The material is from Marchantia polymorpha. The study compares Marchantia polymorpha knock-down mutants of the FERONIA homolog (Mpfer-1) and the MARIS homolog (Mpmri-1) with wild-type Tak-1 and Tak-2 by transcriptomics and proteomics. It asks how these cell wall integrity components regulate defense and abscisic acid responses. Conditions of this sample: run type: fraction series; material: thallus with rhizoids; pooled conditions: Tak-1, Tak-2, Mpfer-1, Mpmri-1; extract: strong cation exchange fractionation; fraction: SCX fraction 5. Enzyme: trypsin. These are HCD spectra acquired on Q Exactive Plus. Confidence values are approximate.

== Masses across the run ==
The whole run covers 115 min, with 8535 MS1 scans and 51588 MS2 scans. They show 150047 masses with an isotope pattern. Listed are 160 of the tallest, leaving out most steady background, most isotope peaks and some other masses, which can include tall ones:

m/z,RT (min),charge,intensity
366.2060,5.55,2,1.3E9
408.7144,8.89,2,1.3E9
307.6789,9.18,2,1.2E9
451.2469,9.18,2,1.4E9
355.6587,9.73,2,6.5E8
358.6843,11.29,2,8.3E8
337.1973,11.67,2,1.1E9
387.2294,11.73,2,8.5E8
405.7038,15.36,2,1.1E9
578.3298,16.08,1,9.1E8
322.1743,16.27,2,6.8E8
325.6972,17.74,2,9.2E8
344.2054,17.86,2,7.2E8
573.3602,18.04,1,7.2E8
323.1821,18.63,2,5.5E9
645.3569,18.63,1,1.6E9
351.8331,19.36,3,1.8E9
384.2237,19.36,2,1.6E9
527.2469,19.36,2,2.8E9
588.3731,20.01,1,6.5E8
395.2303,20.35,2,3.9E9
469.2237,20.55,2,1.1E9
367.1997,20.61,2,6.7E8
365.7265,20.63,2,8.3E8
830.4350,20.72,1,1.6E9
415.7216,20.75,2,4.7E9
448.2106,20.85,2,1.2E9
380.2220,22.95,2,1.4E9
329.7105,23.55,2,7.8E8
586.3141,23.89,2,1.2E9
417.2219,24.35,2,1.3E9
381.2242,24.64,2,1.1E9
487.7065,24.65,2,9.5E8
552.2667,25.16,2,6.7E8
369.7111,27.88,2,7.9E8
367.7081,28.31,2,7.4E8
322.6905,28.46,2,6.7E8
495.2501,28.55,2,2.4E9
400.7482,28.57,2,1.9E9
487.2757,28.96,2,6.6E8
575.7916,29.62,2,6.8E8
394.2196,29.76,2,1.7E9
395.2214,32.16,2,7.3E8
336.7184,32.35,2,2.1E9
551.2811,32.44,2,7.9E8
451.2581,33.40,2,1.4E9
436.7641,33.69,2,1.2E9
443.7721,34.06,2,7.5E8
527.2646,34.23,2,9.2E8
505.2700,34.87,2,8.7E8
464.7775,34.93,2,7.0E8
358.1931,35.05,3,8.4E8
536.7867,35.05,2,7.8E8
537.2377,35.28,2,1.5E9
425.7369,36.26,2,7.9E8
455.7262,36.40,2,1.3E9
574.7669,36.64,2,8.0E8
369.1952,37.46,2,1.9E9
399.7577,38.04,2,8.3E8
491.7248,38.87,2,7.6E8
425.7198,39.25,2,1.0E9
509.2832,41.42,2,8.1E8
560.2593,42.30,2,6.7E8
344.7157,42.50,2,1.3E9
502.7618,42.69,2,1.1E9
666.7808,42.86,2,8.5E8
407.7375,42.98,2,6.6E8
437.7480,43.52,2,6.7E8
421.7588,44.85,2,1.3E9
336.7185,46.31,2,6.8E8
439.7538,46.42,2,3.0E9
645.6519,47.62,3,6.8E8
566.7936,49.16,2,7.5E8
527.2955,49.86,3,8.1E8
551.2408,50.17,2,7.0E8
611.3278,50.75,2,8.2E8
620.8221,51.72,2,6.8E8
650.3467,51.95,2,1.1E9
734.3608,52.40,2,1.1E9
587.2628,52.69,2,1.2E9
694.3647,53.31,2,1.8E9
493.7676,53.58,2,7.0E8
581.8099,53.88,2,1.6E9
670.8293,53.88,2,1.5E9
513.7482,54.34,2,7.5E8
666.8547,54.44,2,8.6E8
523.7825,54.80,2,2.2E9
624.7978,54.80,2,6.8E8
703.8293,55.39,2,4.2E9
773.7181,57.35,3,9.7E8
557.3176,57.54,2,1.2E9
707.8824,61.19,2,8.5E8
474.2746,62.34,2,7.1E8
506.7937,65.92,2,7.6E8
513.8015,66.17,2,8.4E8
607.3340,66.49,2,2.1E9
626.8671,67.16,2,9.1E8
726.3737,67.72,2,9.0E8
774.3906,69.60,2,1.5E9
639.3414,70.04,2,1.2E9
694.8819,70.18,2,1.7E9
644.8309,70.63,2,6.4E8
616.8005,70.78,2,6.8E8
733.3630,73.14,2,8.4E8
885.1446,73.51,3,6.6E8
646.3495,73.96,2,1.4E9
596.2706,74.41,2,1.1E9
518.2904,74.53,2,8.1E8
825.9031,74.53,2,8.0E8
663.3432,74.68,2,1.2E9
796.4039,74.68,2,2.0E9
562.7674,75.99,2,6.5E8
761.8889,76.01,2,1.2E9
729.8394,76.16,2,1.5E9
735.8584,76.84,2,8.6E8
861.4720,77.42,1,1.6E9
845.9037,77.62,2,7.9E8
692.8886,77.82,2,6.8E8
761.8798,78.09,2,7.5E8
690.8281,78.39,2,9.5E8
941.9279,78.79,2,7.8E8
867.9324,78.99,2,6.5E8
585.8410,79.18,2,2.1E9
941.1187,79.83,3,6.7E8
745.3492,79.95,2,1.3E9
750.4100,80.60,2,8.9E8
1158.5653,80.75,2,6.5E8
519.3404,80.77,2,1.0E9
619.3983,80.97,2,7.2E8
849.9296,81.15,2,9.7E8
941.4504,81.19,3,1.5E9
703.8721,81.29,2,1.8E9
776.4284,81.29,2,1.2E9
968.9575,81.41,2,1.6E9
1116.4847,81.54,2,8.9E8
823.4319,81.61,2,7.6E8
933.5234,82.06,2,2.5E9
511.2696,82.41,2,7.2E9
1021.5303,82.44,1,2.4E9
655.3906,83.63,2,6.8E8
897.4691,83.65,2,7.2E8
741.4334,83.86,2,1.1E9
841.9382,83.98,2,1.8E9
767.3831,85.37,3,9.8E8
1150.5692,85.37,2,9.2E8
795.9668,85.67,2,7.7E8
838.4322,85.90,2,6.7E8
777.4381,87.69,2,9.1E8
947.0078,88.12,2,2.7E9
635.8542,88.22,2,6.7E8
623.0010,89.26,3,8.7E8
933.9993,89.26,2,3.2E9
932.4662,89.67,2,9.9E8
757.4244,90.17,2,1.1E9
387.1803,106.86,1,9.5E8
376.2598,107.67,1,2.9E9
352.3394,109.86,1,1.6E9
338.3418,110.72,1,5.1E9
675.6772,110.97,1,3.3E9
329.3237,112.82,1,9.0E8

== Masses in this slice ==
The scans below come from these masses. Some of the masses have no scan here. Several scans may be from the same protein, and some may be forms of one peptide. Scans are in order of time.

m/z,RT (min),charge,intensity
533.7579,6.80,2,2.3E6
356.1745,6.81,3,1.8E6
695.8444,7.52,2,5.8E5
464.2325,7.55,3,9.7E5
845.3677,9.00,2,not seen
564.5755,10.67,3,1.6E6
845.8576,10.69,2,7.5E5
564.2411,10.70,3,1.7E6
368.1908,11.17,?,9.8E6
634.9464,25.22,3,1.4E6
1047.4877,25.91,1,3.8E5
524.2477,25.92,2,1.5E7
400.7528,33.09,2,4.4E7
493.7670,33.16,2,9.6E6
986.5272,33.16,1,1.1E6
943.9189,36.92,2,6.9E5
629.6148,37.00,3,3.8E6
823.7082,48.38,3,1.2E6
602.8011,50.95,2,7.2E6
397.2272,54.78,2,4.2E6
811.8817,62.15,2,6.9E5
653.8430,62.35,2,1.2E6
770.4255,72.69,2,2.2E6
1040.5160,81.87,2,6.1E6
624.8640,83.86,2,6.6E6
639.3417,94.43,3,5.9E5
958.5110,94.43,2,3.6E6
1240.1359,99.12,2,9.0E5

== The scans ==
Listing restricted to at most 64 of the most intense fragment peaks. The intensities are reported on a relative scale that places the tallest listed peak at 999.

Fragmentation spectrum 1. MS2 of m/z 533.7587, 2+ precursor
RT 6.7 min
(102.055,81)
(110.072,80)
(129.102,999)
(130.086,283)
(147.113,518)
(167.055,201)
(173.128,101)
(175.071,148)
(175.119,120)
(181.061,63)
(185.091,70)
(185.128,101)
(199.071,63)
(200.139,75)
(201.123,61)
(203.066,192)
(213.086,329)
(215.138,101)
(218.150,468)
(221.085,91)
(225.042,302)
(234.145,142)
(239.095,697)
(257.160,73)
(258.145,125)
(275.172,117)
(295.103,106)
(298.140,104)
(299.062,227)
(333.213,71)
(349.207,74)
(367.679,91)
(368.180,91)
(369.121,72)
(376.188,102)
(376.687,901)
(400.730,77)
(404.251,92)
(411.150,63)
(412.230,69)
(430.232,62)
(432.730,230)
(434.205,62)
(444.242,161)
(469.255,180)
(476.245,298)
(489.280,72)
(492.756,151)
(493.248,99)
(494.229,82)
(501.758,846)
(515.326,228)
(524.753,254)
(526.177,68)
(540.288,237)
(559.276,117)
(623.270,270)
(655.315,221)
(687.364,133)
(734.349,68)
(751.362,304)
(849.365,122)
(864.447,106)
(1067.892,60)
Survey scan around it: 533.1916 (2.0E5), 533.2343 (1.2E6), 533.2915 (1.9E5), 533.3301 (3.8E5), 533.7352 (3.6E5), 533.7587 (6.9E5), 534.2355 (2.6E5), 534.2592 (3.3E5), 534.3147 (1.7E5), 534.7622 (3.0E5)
Proposed sequence: DSLKEM(+15.99)EAK, confident, 99%
Explained peaks: 129.10 y1-H2O+, 501.76 precursor-CH4SO++, 147.11 y1+, 218.15 y2+, 751.36 y6+, 476.25 y8++, 130.09 y1-NH3+, 623.27 y5+, 524.75 precursor-H2O++, 432.73 y7++, 203.07 b2+, 444.24 b4+, 175.07 a2+, 687.36 y6-CH4SO+, 849.37 b7+, 559.28 y5-CH4SO+, 864.45 y7+, 298.14 b3-H2O+, 376.19 y6++, 494.23 y4+, 102.06 immonium E, 400.73 y7-CH4SO++, 200.14 y2-H2O+, 430.23 y4-CH4SO+, 201.12 y2-NH3+

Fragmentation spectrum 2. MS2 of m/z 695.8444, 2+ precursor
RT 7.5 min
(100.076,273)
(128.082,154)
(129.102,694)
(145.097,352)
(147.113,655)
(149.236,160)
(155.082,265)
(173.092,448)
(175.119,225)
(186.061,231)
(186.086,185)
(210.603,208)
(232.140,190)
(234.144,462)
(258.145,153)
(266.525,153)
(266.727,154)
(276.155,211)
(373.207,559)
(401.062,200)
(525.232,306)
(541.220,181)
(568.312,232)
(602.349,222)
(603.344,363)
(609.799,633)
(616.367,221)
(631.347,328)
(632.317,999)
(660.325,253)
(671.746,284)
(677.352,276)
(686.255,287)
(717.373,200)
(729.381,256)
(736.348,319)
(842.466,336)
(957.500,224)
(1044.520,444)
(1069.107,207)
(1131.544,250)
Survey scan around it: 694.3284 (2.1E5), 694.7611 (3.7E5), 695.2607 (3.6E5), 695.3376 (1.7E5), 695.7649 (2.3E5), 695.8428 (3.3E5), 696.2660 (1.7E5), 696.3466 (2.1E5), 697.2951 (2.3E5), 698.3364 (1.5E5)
Proposed sequence: ATSSSDINNKPEK, confident, 99%
Explained peaks: 129.10 y1-H2O+, 147.11 y1+, 609.80 y11++, 373.21 y3+, 173.09 b2+, 1044.52 y9+, 145.10 a2+, 842.47 y7+, 155.08 b2-H2O+, 729.38 y6+, 660.33 y12++, 1131.54 y10+, 957.50 y8+, 276.16 y2+, 258.15 y2-H2O+

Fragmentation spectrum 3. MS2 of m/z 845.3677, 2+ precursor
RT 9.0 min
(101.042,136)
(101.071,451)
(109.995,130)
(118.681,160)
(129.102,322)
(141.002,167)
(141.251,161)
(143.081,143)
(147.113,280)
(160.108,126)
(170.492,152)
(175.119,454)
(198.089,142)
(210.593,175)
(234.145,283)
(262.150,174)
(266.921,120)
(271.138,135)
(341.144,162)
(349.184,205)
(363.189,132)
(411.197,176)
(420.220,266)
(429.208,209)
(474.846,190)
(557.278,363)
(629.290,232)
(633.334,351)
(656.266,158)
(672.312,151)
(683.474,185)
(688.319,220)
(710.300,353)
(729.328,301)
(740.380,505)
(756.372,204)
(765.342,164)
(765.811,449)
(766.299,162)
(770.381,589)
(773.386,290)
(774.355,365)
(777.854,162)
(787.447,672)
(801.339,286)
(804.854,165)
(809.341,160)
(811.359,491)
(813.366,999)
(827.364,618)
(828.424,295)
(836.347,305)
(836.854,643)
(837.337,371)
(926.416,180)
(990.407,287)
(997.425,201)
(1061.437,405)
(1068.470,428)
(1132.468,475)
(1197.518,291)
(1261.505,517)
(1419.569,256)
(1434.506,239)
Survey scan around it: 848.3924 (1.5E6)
Proposed sequence: AAQSAEAAM(+15.99)NGDHASSR, confident, 99%
Explained peaks: 813.37 precursor-CH4SO++, 836.85 precursor-NH3++, 1261.51 y12+, 1132.47 y11+, 175.12 y1+, 101.07 immonium Q, 765.81 y15-NH3++, 1061.44 y10+, 557.28 y5+, 710.30 y14++, 836.35 precursor-H2O++, 729.33 y7+, 1197.52 y12-CH4SO+, 990.41 y9+, 801.34 y16-NH3++, 420.22 y4+, 1419.57 y14+, 629.29 b7+, 429.21 b5+, 349.18 y3+, 411.20 b5-H2O+, 262.15 y2+, 341.14 b4-NH3+, 672.31 y6+, 143.08 b2+, 271.14 b3+

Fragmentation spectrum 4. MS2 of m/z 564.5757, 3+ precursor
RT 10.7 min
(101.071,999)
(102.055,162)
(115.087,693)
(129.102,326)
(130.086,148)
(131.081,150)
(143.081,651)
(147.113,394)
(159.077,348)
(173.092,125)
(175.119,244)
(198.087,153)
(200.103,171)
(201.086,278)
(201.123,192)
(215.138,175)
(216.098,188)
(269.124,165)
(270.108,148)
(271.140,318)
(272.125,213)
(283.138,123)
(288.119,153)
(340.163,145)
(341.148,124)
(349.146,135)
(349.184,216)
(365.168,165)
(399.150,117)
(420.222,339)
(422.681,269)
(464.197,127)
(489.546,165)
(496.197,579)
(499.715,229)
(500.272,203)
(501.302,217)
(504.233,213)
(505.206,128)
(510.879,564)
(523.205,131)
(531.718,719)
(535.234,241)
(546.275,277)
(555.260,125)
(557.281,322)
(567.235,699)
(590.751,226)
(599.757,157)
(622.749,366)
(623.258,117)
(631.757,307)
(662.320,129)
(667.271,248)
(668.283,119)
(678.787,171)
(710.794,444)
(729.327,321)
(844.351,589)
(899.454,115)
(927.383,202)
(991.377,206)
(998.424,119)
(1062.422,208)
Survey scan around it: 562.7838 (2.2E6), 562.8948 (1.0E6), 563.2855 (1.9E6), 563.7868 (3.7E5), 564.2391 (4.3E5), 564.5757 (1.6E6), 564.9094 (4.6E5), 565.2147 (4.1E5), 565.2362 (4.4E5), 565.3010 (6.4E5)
Proposed sequence: AAQSAEAAM(+15.99)N(+0.98)GDHASSR with an M+1 precursor, leaning, 70%
Explained peaks: 101.07 immonium Q, 531.72 y10++, 567.24 y11++, 115.09 a2+, 143.08 b2+, 844.35 y8+, 496.20 y9++, 710.79 y14++, 622.75 y12-H2O++, 159.08 internal SA, 420.22 y4+, 557.28 y5+, 729.33 y7+, 271.14 b3+, 631.76 y12++, 201.09 internal AE, 422.68 y8++, 667.27 y13++, 175.12 y1+, 535.23 y11-CH4SO++, 499.72 y10-CH4SO++, 349.18 y3+, 272.13 internal AEA, 1062.42 y10+, 991.38 y9+, 216.10 internal QS, 200.10 internal AQ, 678.79 y14-CH4SO++, 365.17 y7++, 102.06 immonium E, 599.76 y12-CH4SO++, 288.12 internal SAE, 198.09 internal QS-H2O, 131.08 internal SA-CO, 270.11 internal SAE-H2O, 340.16 b4-H2O+, 523.21 y10-NH3++, 464.20 y9-CH4SO++, 173.09 internal AE-CO, 341.15 b4-NH3+, 998.42 y10-CH4SO+

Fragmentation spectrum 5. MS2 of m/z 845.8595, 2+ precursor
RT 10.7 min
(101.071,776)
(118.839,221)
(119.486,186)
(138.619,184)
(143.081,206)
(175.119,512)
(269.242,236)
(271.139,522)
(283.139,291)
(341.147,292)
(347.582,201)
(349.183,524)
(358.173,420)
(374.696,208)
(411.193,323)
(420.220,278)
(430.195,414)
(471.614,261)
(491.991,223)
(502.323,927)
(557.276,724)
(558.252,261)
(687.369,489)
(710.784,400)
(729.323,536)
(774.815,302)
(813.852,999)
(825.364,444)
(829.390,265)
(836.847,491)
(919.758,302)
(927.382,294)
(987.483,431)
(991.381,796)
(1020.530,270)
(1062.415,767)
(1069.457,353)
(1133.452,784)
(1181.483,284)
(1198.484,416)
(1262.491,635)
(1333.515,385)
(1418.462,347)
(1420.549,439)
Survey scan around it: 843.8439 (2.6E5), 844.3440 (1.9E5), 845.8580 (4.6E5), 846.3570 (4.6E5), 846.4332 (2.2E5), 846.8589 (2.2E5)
Compared with scan 3, this peptide measures about 0.98 Da heavier. Shared peaks include scan 3's b2+, b3+, y1+, y3+, y4+, y5+ and y7+. Shifted by that mass: that scan's y9+ to 991.38, y10+ to 1062.42, y11+ to 1133.45, y12+ to 1262.49, y14+ to 1420.55.
Proposed sequence: AAQSAEAAM(+15.99)N(+0.98)GDHASSR, confident, 99%
Explained peaks: 813.85 precursor-CH4SO++, 991.38 y9+, 1133.45 y11+, 101.07 immonium Q, 1062.42 y10+, 557.28 y5+, 1262.49 y12+, 729.32 y7+, 349.18 y3+, 271.14 b3+, 175.12 y1+, 836.85 precursor-H2O++, 1420.55 y14+, 358.17 b4+, 710.78 y14++, 1333.52 y13+, 1069.46 y11-CH4SO+, 411.19 b5-H2O+, 774.82 y15++, 927.38 y9-CH4SO+, 341.15 b4-NH3+, 420.22 y4+, 558.25 b6+, 143.08 b2+

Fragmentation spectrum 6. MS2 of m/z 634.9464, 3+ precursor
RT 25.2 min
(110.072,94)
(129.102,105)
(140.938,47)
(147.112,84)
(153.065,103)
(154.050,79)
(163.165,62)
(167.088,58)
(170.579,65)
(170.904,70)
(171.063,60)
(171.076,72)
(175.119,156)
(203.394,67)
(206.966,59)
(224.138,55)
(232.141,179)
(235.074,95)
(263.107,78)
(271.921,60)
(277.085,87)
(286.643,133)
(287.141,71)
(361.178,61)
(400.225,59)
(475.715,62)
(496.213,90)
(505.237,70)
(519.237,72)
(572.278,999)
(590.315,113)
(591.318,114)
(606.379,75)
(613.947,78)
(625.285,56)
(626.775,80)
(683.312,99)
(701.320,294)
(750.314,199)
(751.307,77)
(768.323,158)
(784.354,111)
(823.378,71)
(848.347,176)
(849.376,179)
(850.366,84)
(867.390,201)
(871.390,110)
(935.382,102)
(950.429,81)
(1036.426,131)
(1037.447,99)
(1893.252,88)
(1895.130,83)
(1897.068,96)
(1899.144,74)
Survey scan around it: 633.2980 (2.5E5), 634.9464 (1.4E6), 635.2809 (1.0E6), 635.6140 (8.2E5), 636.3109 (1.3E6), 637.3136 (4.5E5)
Proposed sequence: DGSVHNGTVTSM(+15.99)EPNEGR, confident, 99%
Explained peaks: 572.28 y5+, 701.32 y6+, 867.39 b9+, 750.31 b8-H2O+, 849.38 b9-H2O+, 232.14 y2+, 848.35 y7+, 768.32 b8+, 175.12 y1+, 286.64 y5++, 1036.43 y9+, 784.35 y7-CH4SO+, 871.39 y8-CH4SO+, 935.38 y8+, 683.31 y6-H2O+, 1037.45 b11-H2O+, 235.07 internal SM(+15.99), 110.07 immonium H, 496.21 b5+, 277.09 internal M(+15.99)E, 850.37 b9-NH3+, 950.43 b10-H2O+, 751.31 b8-NH3+, 519.24 b11-H2O++, 475.72 b10-H2O++, 361.18 y3+

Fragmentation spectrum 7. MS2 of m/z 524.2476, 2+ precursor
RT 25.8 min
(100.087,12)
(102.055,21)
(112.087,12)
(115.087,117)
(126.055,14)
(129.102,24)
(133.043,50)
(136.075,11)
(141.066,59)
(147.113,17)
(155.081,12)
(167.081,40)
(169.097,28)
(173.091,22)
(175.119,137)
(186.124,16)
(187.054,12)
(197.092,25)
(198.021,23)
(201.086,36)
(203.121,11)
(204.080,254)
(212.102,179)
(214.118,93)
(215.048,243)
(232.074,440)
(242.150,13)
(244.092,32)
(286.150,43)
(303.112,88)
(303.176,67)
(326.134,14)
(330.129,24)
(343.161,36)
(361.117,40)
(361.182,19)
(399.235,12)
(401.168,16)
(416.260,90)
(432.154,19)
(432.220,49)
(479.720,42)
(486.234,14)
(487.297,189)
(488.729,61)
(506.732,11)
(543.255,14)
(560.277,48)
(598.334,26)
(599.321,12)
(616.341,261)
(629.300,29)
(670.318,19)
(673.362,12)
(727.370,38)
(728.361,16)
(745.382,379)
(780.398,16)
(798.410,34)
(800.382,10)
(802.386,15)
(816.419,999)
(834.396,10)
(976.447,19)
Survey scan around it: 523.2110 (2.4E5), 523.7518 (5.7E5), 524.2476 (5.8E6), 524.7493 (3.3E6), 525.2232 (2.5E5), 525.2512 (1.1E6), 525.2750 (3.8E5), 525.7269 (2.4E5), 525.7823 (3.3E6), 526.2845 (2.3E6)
Proposed sequence: AC(+57.02)AEEALQR, confident, 99%
Explained peaks: 816.42 y7+, 232.07 b2+, 745.38 y6+, 616.34 y5+, 204.08 a2+, 487.30 y4+, 175.12 y1+, 416.26 y3+, 303.11 b3+, 303.18 y2+, 488.73 y8++, 133.04 immonium C(cam), 286.15 y2-NH3+, 479.72 y8-H2O++, 361.12 internal C(+57.02)AE, 727.37 y6-H2O+, 201.09 internal AE, 798.41 y7-H2O+, 598.33 y5-H2O+, 330.13 internal AEE, 173.09 internal AE-CO, 102.06 immonium E, 976.45 y8+, 432.15 b4+, 728.36 y6-NH3+, 401.17 internal AEEA, 242.15 internal LQ, 399.24 y3-NH3+, 112.09 immonium R-NH3

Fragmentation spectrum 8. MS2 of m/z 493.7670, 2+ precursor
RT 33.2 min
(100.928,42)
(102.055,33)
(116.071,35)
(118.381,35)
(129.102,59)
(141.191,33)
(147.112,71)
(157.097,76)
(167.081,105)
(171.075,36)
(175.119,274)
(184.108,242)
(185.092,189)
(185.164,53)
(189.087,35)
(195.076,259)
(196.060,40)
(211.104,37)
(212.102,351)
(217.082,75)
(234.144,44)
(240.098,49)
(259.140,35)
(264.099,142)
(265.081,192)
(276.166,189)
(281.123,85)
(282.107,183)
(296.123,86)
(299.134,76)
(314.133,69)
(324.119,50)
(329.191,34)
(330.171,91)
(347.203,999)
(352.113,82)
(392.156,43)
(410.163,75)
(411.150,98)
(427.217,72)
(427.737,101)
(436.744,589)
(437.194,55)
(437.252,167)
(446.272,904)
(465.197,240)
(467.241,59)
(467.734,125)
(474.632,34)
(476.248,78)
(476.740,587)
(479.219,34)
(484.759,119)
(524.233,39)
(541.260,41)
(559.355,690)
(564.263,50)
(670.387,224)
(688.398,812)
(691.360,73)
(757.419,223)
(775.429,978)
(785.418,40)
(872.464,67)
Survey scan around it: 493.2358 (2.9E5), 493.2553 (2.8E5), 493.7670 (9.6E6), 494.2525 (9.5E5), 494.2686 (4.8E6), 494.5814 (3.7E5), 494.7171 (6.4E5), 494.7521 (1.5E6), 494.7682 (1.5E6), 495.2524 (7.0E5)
Proposed sequence: NPSELVATR, confident, 99%
Explained peaks: 347.20 y3+, 775.43 y7+, 446.27 y4+, 688.40 y6+, 559.36 y5+, 436.74 y8++, 212.10 b2+, 175.12 y1+, 195.08 b2-NH3+, 184.11 a2+, 670.39 y6-H2O+, 757.42 y7-H2O+, 185.09 internal PS, 276.17 y2+, 282.11 b3-NH3+, 484.76 precursor-H2O++, 167.08 internal PS-H2O, 427.74 y8-H2O++, 411.15 b4-NH3+, 296.12 internal PSE-H2O, 281.12 b3-H2O+, 299.13 b3+, 157.10 internal PS-CO, 410.16 b4-H2O+, 217.08 internal SE, 427.22 internal PSEL, 314.13 internal PSE, 541.26 b5+, 524.23 b5-NH3+, 259.14 y2-NH3+, 189.09 internal SE-CO, 329.19 y3-H2O+, 102.06 immonium E

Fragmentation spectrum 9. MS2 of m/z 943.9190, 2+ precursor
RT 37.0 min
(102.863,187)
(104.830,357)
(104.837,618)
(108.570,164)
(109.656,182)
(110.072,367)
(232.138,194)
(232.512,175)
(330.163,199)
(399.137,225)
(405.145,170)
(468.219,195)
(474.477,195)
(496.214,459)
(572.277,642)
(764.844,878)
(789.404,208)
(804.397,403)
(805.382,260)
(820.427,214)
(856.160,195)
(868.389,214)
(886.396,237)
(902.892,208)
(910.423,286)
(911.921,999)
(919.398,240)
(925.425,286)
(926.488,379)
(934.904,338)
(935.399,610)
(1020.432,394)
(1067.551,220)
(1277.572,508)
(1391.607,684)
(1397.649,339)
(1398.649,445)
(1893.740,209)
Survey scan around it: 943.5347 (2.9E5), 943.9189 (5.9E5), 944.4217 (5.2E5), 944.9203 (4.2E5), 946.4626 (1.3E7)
Against scan 6, the neutral mass is about 15.99 Da lighter. Recurring here: scan 6's b5+, y2+ and y5+. Moved by the same mass: that scan's y8+ to 919.40, y9+ to 1020.43.
Proposed sequence: DGSVHNGTVTSMEPNEGR, fairly confident, 90%
Explained peaks: 764.84 y14++, 1391.61 y13+, 572.28 y5+, 935.40 precursor-NH3++, 1277.57 y12+, 496.21 b5+, 1020.43 y9+, 110.07 immonium H, 934.90 precursor-H2O++, 805.38 y15-H2O++, 919.40 y8+, 886.40 y17++, 468.22 a5+, 232.14 y2+

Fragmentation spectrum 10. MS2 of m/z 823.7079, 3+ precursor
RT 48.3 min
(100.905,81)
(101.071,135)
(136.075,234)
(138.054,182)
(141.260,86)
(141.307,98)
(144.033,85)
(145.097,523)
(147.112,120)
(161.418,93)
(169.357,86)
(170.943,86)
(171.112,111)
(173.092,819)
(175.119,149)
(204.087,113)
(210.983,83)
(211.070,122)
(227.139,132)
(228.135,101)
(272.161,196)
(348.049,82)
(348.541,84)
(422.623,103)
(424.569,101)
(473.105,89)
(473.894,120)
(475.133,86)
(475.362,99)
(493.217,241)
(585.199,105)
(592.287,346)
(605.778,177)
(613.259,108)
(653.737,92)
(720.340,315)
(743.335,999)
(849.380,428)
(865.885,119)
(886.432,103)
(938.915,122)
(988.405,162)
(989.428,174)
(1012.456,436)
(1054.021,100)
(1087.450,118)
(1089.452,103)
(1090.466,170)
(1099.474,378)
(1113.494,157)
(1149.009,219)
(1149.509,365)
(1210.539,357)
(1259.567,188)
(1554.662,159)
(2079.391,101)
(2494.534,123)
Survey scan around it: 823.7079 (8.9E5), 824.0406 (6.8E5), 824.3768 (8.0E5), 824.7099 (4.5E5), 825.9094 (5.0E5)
Proposed sequence: TAVGYTQGHTENPTYEQVC(+57.02)TGR, confident, 99%
Explained peaks: 173.09 b2+, 145.10 a2+, 1012.46 y8+, 849.38 y7+, 1099.47 y19++, 1149.51 y20++ isotope, 1210.54 y10+, 592.29 y5+, 720.34 y6+, 493.22 y4+, 136.08 immonium Y, 1149.01 y20++, 272.16 b3+, 1259.57 b12+, 605.78 y10++, 989.43 y17++, 1090.47 y19-H2O++, 1554.66 y13+, 1113.49 y9+, 175.12 y1+, 101.07 immonium Q, 938.92 y16++, 865.89 y15-H2O++, 171.11 internal AV, 228.14 internal QV

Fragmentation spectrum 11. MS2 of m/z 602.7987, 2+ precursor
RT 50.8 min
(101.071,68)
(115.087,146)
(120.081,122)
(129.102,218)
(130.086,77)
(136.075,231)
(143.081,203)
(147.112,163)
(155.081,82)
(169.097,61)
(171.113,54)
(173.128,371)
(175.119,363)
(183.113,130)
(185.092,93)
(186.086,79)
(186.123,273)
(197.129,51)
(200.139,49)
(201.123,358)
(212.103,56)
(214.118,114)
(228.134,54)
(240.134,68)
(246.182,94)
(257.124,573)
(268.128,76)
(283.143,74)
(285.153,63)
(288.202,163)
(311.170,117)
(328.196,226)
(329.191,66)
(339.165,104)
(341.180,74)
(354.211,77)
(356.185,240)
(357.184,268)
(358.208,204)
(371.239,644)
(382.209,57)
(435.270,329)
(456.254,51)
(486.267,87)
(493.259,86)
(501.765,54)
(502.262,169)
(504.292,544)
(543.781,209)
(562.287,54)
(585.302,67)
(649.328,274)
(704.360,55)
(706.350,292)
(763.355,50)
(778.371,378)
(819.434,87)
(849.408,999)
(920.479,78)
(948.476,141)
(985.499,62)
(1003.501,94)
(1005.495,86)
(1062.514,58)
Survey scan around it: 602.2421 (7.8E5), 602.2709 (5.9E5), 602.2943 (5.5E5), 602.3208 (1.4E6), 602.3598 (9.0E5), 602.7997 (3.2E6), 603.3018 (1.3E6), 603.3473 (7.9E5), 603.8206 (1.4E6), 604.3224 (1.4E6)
Proposed sequence: AANVAEYDPVR, confident, 99%
Explained peaks: 849.41 y7+, 371.24 y3+, 257.12 b3+, 778.37 y6+, 175.12 y1+, 649.33 y5+, 136.08 immonium Y, 143.08 b2+, 115.09 a2+, 948.48 y8+, 339.17 b4-NH3+, 486.27 y4+, 354.21 y3-NH3+, 285.15 internal ANV, 1062.51 y9+

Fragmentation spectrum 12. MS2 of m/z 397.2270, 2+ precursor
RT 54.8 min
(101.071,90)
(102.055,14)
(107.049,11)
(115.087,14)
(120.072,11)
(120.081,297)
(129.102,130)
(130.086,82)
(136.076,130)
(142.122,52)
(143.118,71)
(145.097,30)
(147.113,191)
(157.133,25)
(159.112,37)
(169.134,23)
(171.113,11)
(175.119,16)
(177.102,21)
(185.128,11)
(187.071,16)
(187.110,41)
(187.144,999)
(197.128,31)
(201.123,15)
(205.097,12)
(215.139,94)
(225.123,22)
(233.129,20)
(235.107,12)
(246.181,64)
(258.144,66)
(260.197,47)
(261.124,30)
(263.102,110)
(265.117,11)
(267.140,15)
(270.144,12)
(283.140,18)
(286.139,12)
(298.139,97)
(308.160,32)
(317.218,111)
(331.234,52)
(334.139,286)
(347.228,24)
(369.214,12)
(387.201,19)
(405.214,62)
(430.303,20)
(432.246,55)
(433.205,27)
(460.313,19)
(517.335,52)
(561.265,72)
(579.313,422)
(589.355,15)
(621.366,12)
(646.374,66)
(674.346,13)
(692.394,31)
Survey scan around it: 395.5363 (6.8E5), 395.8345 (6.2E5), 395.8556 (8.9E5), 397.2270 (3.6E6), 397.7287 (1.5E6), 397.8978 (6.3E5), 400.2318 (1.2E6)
Proposed sequence: FGEISLK, fairly confident, 95%
Explained peaks: 120.08 immonium F, 334.14 b3+, 147.11 y1+, 129.10 y1-H2O+, 130.09 y1-NH3+, 646.37 y6+, 260.20 y2+, 347.23 y3+, 177.10 a2+, 460.31 y4+, 589.36 y5+, 102.06 immonium E, 205.10 b2+
Probably mixed in: TIFDAVK [z=2] - 215.14 b2+, 246.18 y2+, 317.22 y3+, 432.25 y4+, 579.31 y5+, 692.39 y6+

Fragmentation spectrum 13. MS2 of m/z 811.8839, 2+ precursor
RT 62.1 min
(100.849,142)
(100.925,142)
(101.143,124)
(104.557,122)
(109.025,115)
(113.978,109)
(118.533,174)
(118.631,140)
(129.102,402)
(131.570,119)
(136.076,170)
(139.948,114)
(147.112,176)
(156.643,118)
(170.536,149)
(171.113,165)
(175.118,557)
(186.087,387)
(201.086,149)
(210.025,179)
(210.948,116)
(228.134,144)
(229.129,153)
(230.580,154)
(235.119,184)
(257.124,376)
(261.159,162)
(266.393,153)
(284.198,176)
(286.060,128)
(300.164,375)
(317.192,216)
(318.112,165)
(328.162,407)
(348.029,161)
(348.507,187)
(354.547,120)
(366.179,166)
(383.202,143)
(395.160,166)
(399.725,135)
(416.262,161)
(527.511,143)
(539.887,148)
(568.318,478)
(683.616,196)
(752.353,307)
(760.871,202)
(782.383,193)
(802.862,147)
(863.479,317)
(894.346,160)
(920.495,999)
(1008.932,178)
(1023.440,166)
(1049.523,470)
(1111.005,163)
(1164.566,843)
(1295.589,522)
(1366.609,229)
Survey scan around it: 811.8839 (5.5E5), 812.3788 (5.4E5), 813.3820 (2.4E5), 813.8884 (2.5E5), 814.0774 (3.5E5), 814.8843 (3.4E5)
Proposed sequence: GGAAAMDEGGGGYLVAAR, confident, 99%
Explained peaks: 920.50 y10+, 1164.57 y12+, 175.12 y1+, 328.16 b5+, 186.09 b3+, 257.12 b4+, 300.16 y3-NH3+, 863.48 y9+, 317.19 y3+, 284.20 internal LVA, 136.08 immonium Y, 171.11 internal VA, 318.11 internal AMD, 416.26 y4+, 229.13 y2-NH3+

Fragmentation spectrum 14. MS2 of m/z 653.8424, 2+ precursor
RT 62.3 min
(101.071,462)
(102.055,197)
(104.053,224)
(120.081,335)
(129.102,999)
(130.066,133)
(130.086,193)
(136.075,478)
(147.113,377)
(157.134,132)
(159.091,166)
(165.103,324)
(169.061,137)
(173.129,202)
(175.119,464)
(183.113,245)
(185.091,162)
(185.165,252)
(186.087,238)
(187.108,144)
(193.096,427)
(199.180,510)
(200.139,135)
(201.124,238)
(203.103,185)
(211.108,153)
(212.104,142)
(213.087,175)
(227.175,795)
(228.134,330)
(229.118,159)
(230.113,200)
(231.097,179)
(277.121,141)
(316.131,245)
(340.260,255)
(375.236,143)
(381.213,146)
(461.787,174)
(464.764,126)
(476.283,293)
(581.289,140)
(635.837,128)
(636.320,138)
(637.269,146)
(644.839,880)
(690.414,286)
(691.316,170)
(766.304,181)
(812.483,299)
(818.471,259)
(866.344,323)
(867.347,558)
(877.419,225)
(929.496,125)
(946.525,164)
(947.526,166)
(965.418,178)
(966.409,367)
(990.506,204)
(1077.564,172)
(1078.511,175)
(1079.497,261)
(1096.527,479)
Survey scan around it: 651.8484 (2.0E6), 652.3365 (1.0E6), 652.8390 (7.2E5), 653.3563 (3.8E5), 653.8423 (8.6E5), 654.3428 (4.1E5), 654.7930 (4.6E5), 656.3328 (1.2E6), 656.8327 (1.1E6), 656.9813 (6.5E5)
Proposed sequence: QTMQQTITSLR, confident, 99%
Explained peaks: 644.84 precursor-H2O++, 175.12 y1+, 101.07 a1+, 476.28 y4+, 690.41 y6+, 818.47 y7+, 104.05 immonium M, 230.11 b2+, 213.09 b2-NH3+, 1077.56 y9+, 947.53 y8+ isotope, 946.53 y8+, 375.24 y3+, 212.10 b2-H2O+, 464.76 y8-H2O++, 929.50 y8-NH3+

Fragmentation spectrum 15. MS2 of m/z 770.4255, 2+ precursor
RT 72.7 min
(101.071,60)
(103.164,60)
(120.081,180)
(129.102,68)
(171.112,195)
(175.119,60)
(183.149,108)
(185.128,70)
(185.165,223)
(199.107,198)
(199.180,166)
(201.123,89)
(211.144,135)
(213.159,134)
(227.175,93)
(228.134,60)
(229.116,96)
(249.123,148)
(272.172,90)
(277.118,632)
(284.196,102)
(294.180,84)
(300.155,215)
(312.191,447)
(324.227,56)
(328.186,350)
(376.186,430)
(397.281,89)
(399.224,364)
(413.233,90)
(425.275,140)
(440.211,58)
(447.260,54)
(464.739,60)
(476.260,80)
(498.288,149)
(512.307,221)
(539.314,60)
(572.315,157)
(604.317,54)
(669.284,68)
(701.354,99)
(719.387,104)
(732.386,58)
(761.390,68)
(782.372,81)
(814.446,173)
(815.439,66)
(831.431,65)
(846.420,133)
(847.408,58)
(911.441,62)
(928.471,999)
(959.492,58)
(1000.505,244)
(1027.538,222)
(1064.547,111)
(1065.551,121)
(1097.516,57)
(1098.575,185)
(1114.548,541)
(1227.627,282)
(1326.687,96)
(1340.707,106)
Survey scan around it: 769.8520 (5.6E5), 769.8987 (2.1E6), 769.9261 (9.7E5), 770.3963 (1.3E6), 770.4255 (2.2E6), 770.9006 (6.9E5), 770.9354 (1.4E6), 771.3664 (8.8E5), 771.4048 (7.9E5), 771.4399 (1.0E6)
Proposed sequence: IVDLAVPAQEENIK with an M+1 precursor, fairly confident, 90%
Explained peaks: 928.47 y8+, 399.22 internal VDLA, 328.19 b3+, 185.17 a2+, 1027.54 y9+, 512.31 b5+, 300.16 internal DLA, 1098.58 y10+, 213.16 b2+, 284.20 internal LAV, 1326.69 y12+, 669.28 internal PAQEEN, 129.10 y1-H2O+, 911.44 y8-NH3+, 101.07 immonium Q, 464.74 y8++

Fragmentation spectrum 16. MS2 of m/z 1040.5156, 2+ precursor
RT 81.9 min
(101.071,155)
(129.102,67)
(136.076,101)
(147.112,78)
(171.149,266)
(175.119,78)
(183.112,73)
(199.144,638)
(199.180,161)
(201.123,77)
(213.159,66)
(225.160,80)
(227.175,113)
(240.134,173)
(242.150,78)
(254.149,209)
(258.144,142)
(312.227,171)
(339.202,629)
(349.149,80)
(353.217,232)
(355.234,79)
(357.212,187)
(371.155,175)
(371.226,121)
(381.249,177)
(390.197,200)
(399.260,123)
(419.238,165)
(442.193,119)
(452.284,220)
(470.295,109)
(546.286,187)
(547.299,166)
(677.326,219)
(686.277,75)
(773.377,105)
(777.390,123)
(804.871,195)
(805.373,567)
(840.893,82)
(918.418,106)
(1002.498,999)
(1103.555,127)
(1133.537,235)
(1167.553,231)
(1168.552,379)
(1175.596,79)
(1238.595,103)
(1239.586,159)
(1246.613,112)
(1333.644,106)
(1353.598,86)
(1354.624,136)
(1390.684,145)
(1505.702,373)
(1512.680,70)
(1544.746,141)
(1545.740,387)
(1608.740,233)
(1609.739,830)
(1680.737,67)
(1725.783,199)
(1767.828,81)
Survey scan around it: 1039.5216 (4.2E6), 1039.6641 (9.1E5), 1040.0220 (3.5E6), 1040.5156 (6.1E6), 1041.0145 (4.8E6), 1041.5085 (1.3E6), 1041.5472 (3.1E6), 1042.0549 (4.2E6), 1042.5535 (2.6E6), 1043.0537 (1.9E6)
Proposed sequence: ILQGYN(+0.98)GSLMPQTEQPFR, confident, 99%
Explained peaks: 1002.50 y8+, 1505.70 y13+, 1133.54 y9+, 1725.78 y15+, 240.13 internal GSL-H2O, 547.30 y4+, 419.24 y3+, 199.18 a2+, 101.07 immonium Q, 1390.68 y12+, 258.14 internal GSL, 777.39 y6+, 227.18 b2+, 1246.61 y10+, 1333.64 y11+, 918.42 y16-H2O++, 136.08 immonium Y, 349.15 internal QGY, 355.23 b3+, 175.12 y1+

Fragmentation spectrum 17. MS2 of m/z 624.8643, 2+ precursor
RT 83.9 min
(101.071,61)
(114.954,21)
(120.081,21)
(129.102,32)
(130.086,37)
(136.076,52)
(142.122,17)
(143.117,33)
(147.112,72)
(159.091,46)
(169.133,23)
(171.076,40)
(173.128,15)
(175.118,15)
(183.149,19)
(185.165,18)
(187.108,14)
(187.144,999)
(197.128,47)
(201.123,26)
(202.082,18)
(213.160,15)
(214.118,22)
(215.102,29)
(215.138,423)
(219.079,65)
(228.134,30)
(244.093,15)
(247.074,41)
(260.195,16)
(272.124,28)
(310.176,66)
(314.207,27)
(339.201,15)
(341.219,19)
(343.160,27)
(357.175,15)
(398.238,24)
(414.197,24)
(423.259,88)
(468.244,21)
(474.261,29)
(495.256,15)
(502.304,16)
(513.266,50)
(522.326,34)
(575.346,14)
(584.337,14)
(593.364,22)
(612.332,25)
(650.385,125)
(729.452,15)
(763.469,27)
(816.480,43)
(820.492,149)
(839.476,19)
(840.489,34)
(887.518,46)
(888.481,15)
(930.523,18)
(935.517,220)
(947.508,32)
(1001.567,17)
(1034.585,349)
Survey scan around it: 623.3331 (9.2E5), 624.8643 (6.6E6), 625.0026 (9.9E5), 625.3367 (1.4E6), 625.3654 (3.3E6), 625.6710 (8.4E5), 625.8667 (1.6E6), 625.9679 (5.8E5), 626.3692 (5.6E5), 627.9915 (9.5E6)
Proposed sequence: TIVDGLGAVLYK, confident, 99%
Explained peaks: 187.14 a2+, 215.14 b2+, 1034.59 y10+, 935.52 y9+, 820.49 y8+, 650.39 y6+, 423.26 y3+, 147.11 y1+, 310.18 y2+, 136.08 immonium Y, 197.13 b2-H2O+, 130.09 y1-NH3+, 522.33 y4+, 129.10 y1-H2O+, 228.13 internal GLG, 215.10 internal VD, 272.12 internal VDG, 314.21 b3+, 763.47 y7+, 343.16 internal DGLG, 593.36 y5+, 468.24 b5-H2O+, 341.22 internal LGAV, 185.17 internal IV-CO, 213.16 internal IV, 187.11 internal VD-CO

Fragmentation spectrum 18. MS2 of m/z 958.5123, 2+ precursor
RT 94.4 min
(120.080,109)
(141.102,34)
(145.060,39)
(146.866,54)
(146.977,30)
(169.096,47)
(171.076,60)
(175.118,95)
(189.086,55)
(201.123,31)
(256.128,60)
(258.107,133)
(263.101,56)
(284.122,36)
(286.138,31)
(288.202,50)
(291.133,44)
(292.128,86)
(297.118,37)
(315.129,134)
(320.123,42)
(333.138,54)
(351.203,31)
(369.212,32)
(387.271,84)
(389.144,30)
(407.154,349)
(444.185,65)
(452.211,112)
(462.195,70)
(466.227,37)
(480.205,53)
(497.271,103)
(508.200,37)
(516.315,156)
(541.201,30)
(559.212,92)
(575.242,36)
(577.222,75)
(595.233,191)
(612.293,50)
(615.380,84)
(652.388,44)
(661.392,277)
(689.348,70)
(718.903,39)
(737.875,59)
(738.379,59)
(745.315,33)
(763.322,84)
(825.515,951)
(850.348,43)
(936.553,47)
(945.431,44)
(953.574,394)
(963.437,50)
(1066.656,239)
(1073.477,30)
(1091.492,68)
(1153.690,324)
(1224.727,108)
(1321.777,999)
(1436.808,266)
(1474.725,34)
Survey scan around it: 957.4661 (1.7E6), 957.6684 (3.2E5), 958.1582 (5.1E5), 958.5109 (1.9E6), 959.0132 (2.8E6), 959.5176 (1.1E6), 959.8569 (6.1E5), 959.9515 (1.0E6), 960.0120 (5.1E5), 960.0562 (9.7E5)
Proposed sequence: STSGFDPASLQPIVEVLR, confident, 99%
Explained peaks: 1321.78 y12+, 825.52 y7+, 953.57 y8+, 407.15 internal SGFD, 1153.69 y10+, 661.39 y12++, 1436.81 y13+, 1066.66 y9+, 595.23 b6+, 516.32 y4+, 315.13 b4-H2O+, 258.11 b3-H2O+, 452.21 a5+, 120.08 immonium F, 1224.73 y11+, 497.27 internal PASLQ, 175.12 y1+, 292.13 internal SGF, 387.27 y3+, 615.38 y5+, 763.32 b8+, 577.22 b6-H2O+, 462.20 b5-H2O+, 1091.49 b11+, 171.08 b2-H2O+, 256.13 internal PAS, 263.10 internal FD, 189.09 b2+, 333.14 b4+, 480.21 b5+, 963.44 b10+, 288.20 y2+, 169.10 internal PA, 936.55 y8-NH3+, 652.39 y12-H2O++, 945.43 b10-H2O+, 850.35 b9+, 320.12 internal GFD, 145.06 internal SG, 718.90 y13++, 284.12 internal DPA, 141.10 internal PA-CO, 745.32 b8-H2O+, 369.21 internal PASL, 201.12 internal SL, 1073.48 b11-H2O+

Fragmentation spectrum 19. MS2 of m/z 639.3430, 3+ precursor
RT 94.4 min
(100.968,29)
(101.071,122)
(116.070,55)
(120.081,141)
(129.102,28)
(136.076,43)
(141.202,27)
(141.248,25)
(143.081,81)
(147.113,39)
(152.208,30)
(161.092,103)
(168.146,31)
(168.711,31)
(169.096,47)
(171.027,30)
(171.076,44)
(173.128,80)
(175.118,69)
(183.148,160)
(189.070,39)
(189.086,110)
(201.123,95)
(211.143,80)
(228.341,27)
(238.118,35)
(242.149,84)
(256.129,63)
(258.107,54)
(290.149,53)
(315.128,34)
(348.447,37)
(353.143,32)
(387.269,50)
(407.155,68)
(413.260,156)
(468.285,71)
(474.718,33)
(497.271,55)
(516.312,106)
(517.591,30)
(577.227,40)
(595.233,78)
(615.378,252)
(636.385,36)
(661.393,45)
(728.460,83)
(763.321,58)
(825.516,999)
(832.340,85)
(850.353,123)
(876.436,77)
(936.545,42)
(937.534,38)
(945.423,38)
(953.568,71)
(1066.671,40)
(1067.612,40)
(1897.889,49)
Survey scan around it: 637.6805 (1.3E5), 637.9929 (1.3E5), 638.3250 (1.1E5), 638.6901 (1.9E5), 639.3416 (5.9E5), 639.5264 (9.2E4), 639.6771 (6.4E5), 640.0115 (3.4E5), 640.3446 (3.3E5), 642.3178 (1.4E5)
The same neutral mass as scan 18, in a different charge state and at about the same time. Shared peaks include that scan's b9+, y1+, y3+, y4+, y5+, y7+, y8+ and y12++.
Proposed sequence: STSGFDPASLQPIVEVLR, confident, 99%
Explained peaks: 825.52 y7+, 615.38 y5+, 183.15 internal PI-CO, 413.26 y7++, 120.08 immonium F, 850.35 b9+, 101.07 immonium Q, 189.09 b2+, 516.31 y4+, 161.09 a2+, 201.12 internal SL, 832.34 b9-H2O+, 242.15 internal LQ, 728.46 y6+, 173.13 internal SL-CO, 211.14 internal PI, 595.23 b6+, 953.57 y8+, 468.29 y8-H2O++, 175.12 y1+, 407.16 internal SGFD, 256.13 internal PAS, 763.32 b8+, 497.27 internal PASLQ, 258.11 b3-H2O+, 387.27 y3+, 169.10 internal PA, 661.39 y12++, 171.08 b2-H2O+, 936.55 y8-NH3+, 577.23 b6-H2O+, 945.42 b10-H2O+, 238.12 internal PAS-H2O, 315.13 b4-H2O+

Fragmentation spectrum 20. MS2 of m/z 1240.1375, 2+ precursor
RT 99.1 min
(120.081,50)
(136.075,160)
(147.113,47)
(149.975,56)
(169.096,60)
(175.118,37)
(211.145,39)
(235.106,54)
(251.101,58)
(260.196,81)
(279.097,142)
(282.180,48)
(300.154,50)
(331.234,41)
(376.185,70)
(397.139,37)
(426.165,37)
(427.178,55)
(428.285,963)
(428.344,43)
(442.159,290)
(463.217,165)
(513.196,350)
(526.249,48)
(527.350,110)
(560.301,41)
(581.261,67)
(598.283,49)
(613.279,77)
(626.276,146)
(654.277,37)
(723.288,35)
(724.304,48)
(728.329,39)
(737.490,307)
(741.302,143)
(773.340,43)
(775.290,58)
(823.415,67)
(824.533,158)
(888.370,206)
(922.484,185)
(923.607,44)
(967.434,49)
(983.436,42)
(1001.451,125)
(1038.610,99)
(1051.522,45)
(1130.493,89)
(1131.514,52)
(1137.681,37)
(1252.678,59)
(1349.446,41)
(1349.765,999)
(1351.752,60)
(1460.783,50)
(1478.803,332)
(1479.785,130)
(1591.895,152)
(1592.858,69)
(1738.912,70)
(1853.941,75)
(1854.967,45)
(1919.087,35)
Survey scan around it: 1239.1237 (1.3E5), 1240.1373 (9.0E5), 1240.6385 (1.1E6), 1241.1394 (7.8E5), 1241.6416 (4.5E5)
Proposed sequence: DYYALDFLEPDVDVSPIVPALK, confident, 99%
Explained peaks: 1349.77 y13+, 428.29 y4+, 513.20 b4+, 1478.80 y14+, 737.49 y7+, 442.16 b3+, 888.37 b7+, 463.22 internal YALD, 136.08 immonium Y, 824.53 y8+, 1591.90 y15+, 626.28 b5+, 741.30 b6+, 279.10 b2+, 1001.45 b8+, 527.35 y5+, 1038.61 y10+, 1130.49 b9+, 260.20 y2+, 613.28 internal PDVDVS, 376.19 internal LDF, 169.10 internal PA, 251.10 a2+, 427.18 internal PDVD, 235.11 internal YA, 1460.78 y14-H2O+, 120.08 immonium F, 300.15 internal ALD, 598.28 a5+, 526.25 internal PDVDV, 282.18 internal PAL, 147.11 y1+, 983.44 b8-H2O+, 331.23 y3+, 211.15 internal PI, 1137.68 y11+, 723.29 b6-H2O+

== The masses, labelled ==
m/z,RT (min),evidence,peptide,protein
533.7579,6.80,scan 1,DSLKEM(+15.99)EAK,peptide-methionine (S)-S-oxide reductase (A0A176WBA3)
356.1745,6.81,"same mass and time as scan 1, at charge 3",DSLKEM(+15.99)EAK,peptide-methionine (S)-S-oxide reductase (A0A176WBA3)
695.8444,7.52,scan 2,ATSSSDINNKPEK,GTD-binding domain-containing protein (A0AAF6BSC3)
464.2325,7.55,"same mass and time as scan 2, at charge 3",ATSSSDINNKPEK,GTD-binding domain-containing protein (A0AAF6BSC3)
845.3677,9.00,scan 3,AAQSAEAAM(+15.99)NGDHASSR,Translation initiation factor eIF2B subunit alpha (A0AAF6AV13)
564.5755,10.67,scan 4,AAQSAEAAM(+15.99)N(+0.98)GDHASSR with an M+1 precursor (uncertain),"Translation initiation factor eIF2B subunit alpha (A0AAF6AV13), if the peptide is right"
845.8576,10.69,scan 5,AAQSAEAAM(+15.99)N(+0.98)GDHASSR,Translation initiation factor eIF2B subunit alpha (A0AAF6AV13)
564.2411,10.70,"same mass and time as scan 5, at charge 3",AAQSAEAAM(+15.99)N(+0.98)GDHASSR,Translation initiation factor eIF2B subunit alpha (A0AAF6AV13)
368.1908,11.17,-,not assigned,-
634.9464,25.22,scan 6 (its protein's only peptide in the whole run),DGSVHNGTVTSM(+15.99)EPNEGR,Signal recognition particle receptor subunit beta (A0A176WBV8) (rests on one peptide)
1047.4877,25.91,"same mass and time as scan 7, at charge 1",AC(+57.02)AEEALQR,RRM domain-containing protein (A0A176VUG4)
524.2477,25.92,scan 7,AC(+57.02)AEEALQR,RRM domain-containing protein (A0A176VUG4)
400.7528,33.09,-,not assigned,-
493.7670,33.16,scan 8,NPSELVATR,Protein kinase domain-containing protein (A0A176VIR0)
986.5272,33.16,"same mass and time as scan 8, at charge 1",NPSELVATR,Protein kinase domain-containing protein (A0A176VIR0)
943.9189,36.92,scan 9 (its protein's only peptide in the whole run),DGSVHNGTVTSMEPNEGR,Signal recognition particle receptor subunit beta (A0A176WBV8) (rests on one peptide)
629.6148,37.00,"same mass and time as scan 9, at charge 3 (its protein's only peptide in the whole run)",DGSVHNGTVTSMEPNEGR,Signal recognition particle receptor subunit beta (A0A176WBV8) (rests on one peptide)
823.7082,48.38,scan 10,TAVGYTQGHTENPTYEQVC(+57.02)TGR,peptide-methionine (S)-S-oxide reductase (A0A176WBA3)
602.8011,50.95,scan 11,AANVAEYDPVR,Protein kinase domain-containing protein (A0A176VIR0)
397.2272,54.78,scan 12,FGEISLK,Translation initiation factor eIF2B subunit alpha (A0AAF6AV13)
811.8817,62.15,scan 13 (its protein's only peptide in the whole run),GGAAAMDEGGGGYLVAAR,Exocyst subunit Exo70 family protein (A0AAF6AKV9) (rests on one peptide)
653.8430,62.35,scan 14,QTMQQTITSLR,GTD-binding domain-containing protein (A0AAF6BSC3)
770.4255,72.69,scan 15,IVDLAVPAQEENIK with an M+1 precursor,Translation initiation factor eIF2B subunit alpha (A0AAF6AV13)
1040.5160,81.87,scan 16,ILQGYN(+0.98)GSLMPQTEQPFR,RRM domain-containing protein (A0A176VUG4)
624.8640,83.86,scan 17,TIVDGLGAVLYK,Protein kinase domain-containing protein (A0A176VIR0)
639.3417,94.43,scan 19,STSGFDPASLQPIVEVLR,Protein kinase domain-containing protein (A0A176VIR0)
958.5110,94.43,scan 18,STSGFDPASLQPIVEVLR,Protein kinase domain-containing protein (A0A176VIR0)
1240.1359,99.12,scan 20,DYYALDFLEPDVDVSPIVPALK,Protein kinase domain-containing protein (A0A176VIR0)

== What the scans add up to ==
- Scans 1 and 10: 2 peptides of peptide-methionine (S)-S-oxide reductase (AXG93_942s1210, A0A176WBA3). These scans cover residues 33-54 and 116-124 of its 174 residues.
- Scans 2 and 14: 2 peptides of GTD-binding domain-containing protein (Mp_6g15460, A0AAF6BSC3). These scans cover residues 835-847 and 1095-1105 of its 1255 residues.
- Scans 3, 5, 12 and 15: 3 peptides of Translation initiation factor eIF2B subunit alpha (Mp_1g27840, A0AAF6AV13). These scans cover residues 82-98, 196-202 and 348-361 of its 399 residues. Scan 4 may belong here too.
- Scans 7 and 16: 2 peptides of RRM domain-containing protein (AXG93_3340s1120, A0A176VUG4). These scans cover residues 107-124 and 313-321 of its 484 residues.
- Scans 8, 11, 17, 18, 19 and 20: 5 peptides of Protein kinase domain-containing protein (AXG93_1847s1390, A0A176VIR0). These scans cover residues 117-125, 150-160, 490-511, 529-540 and 713-730 of its 769 residues.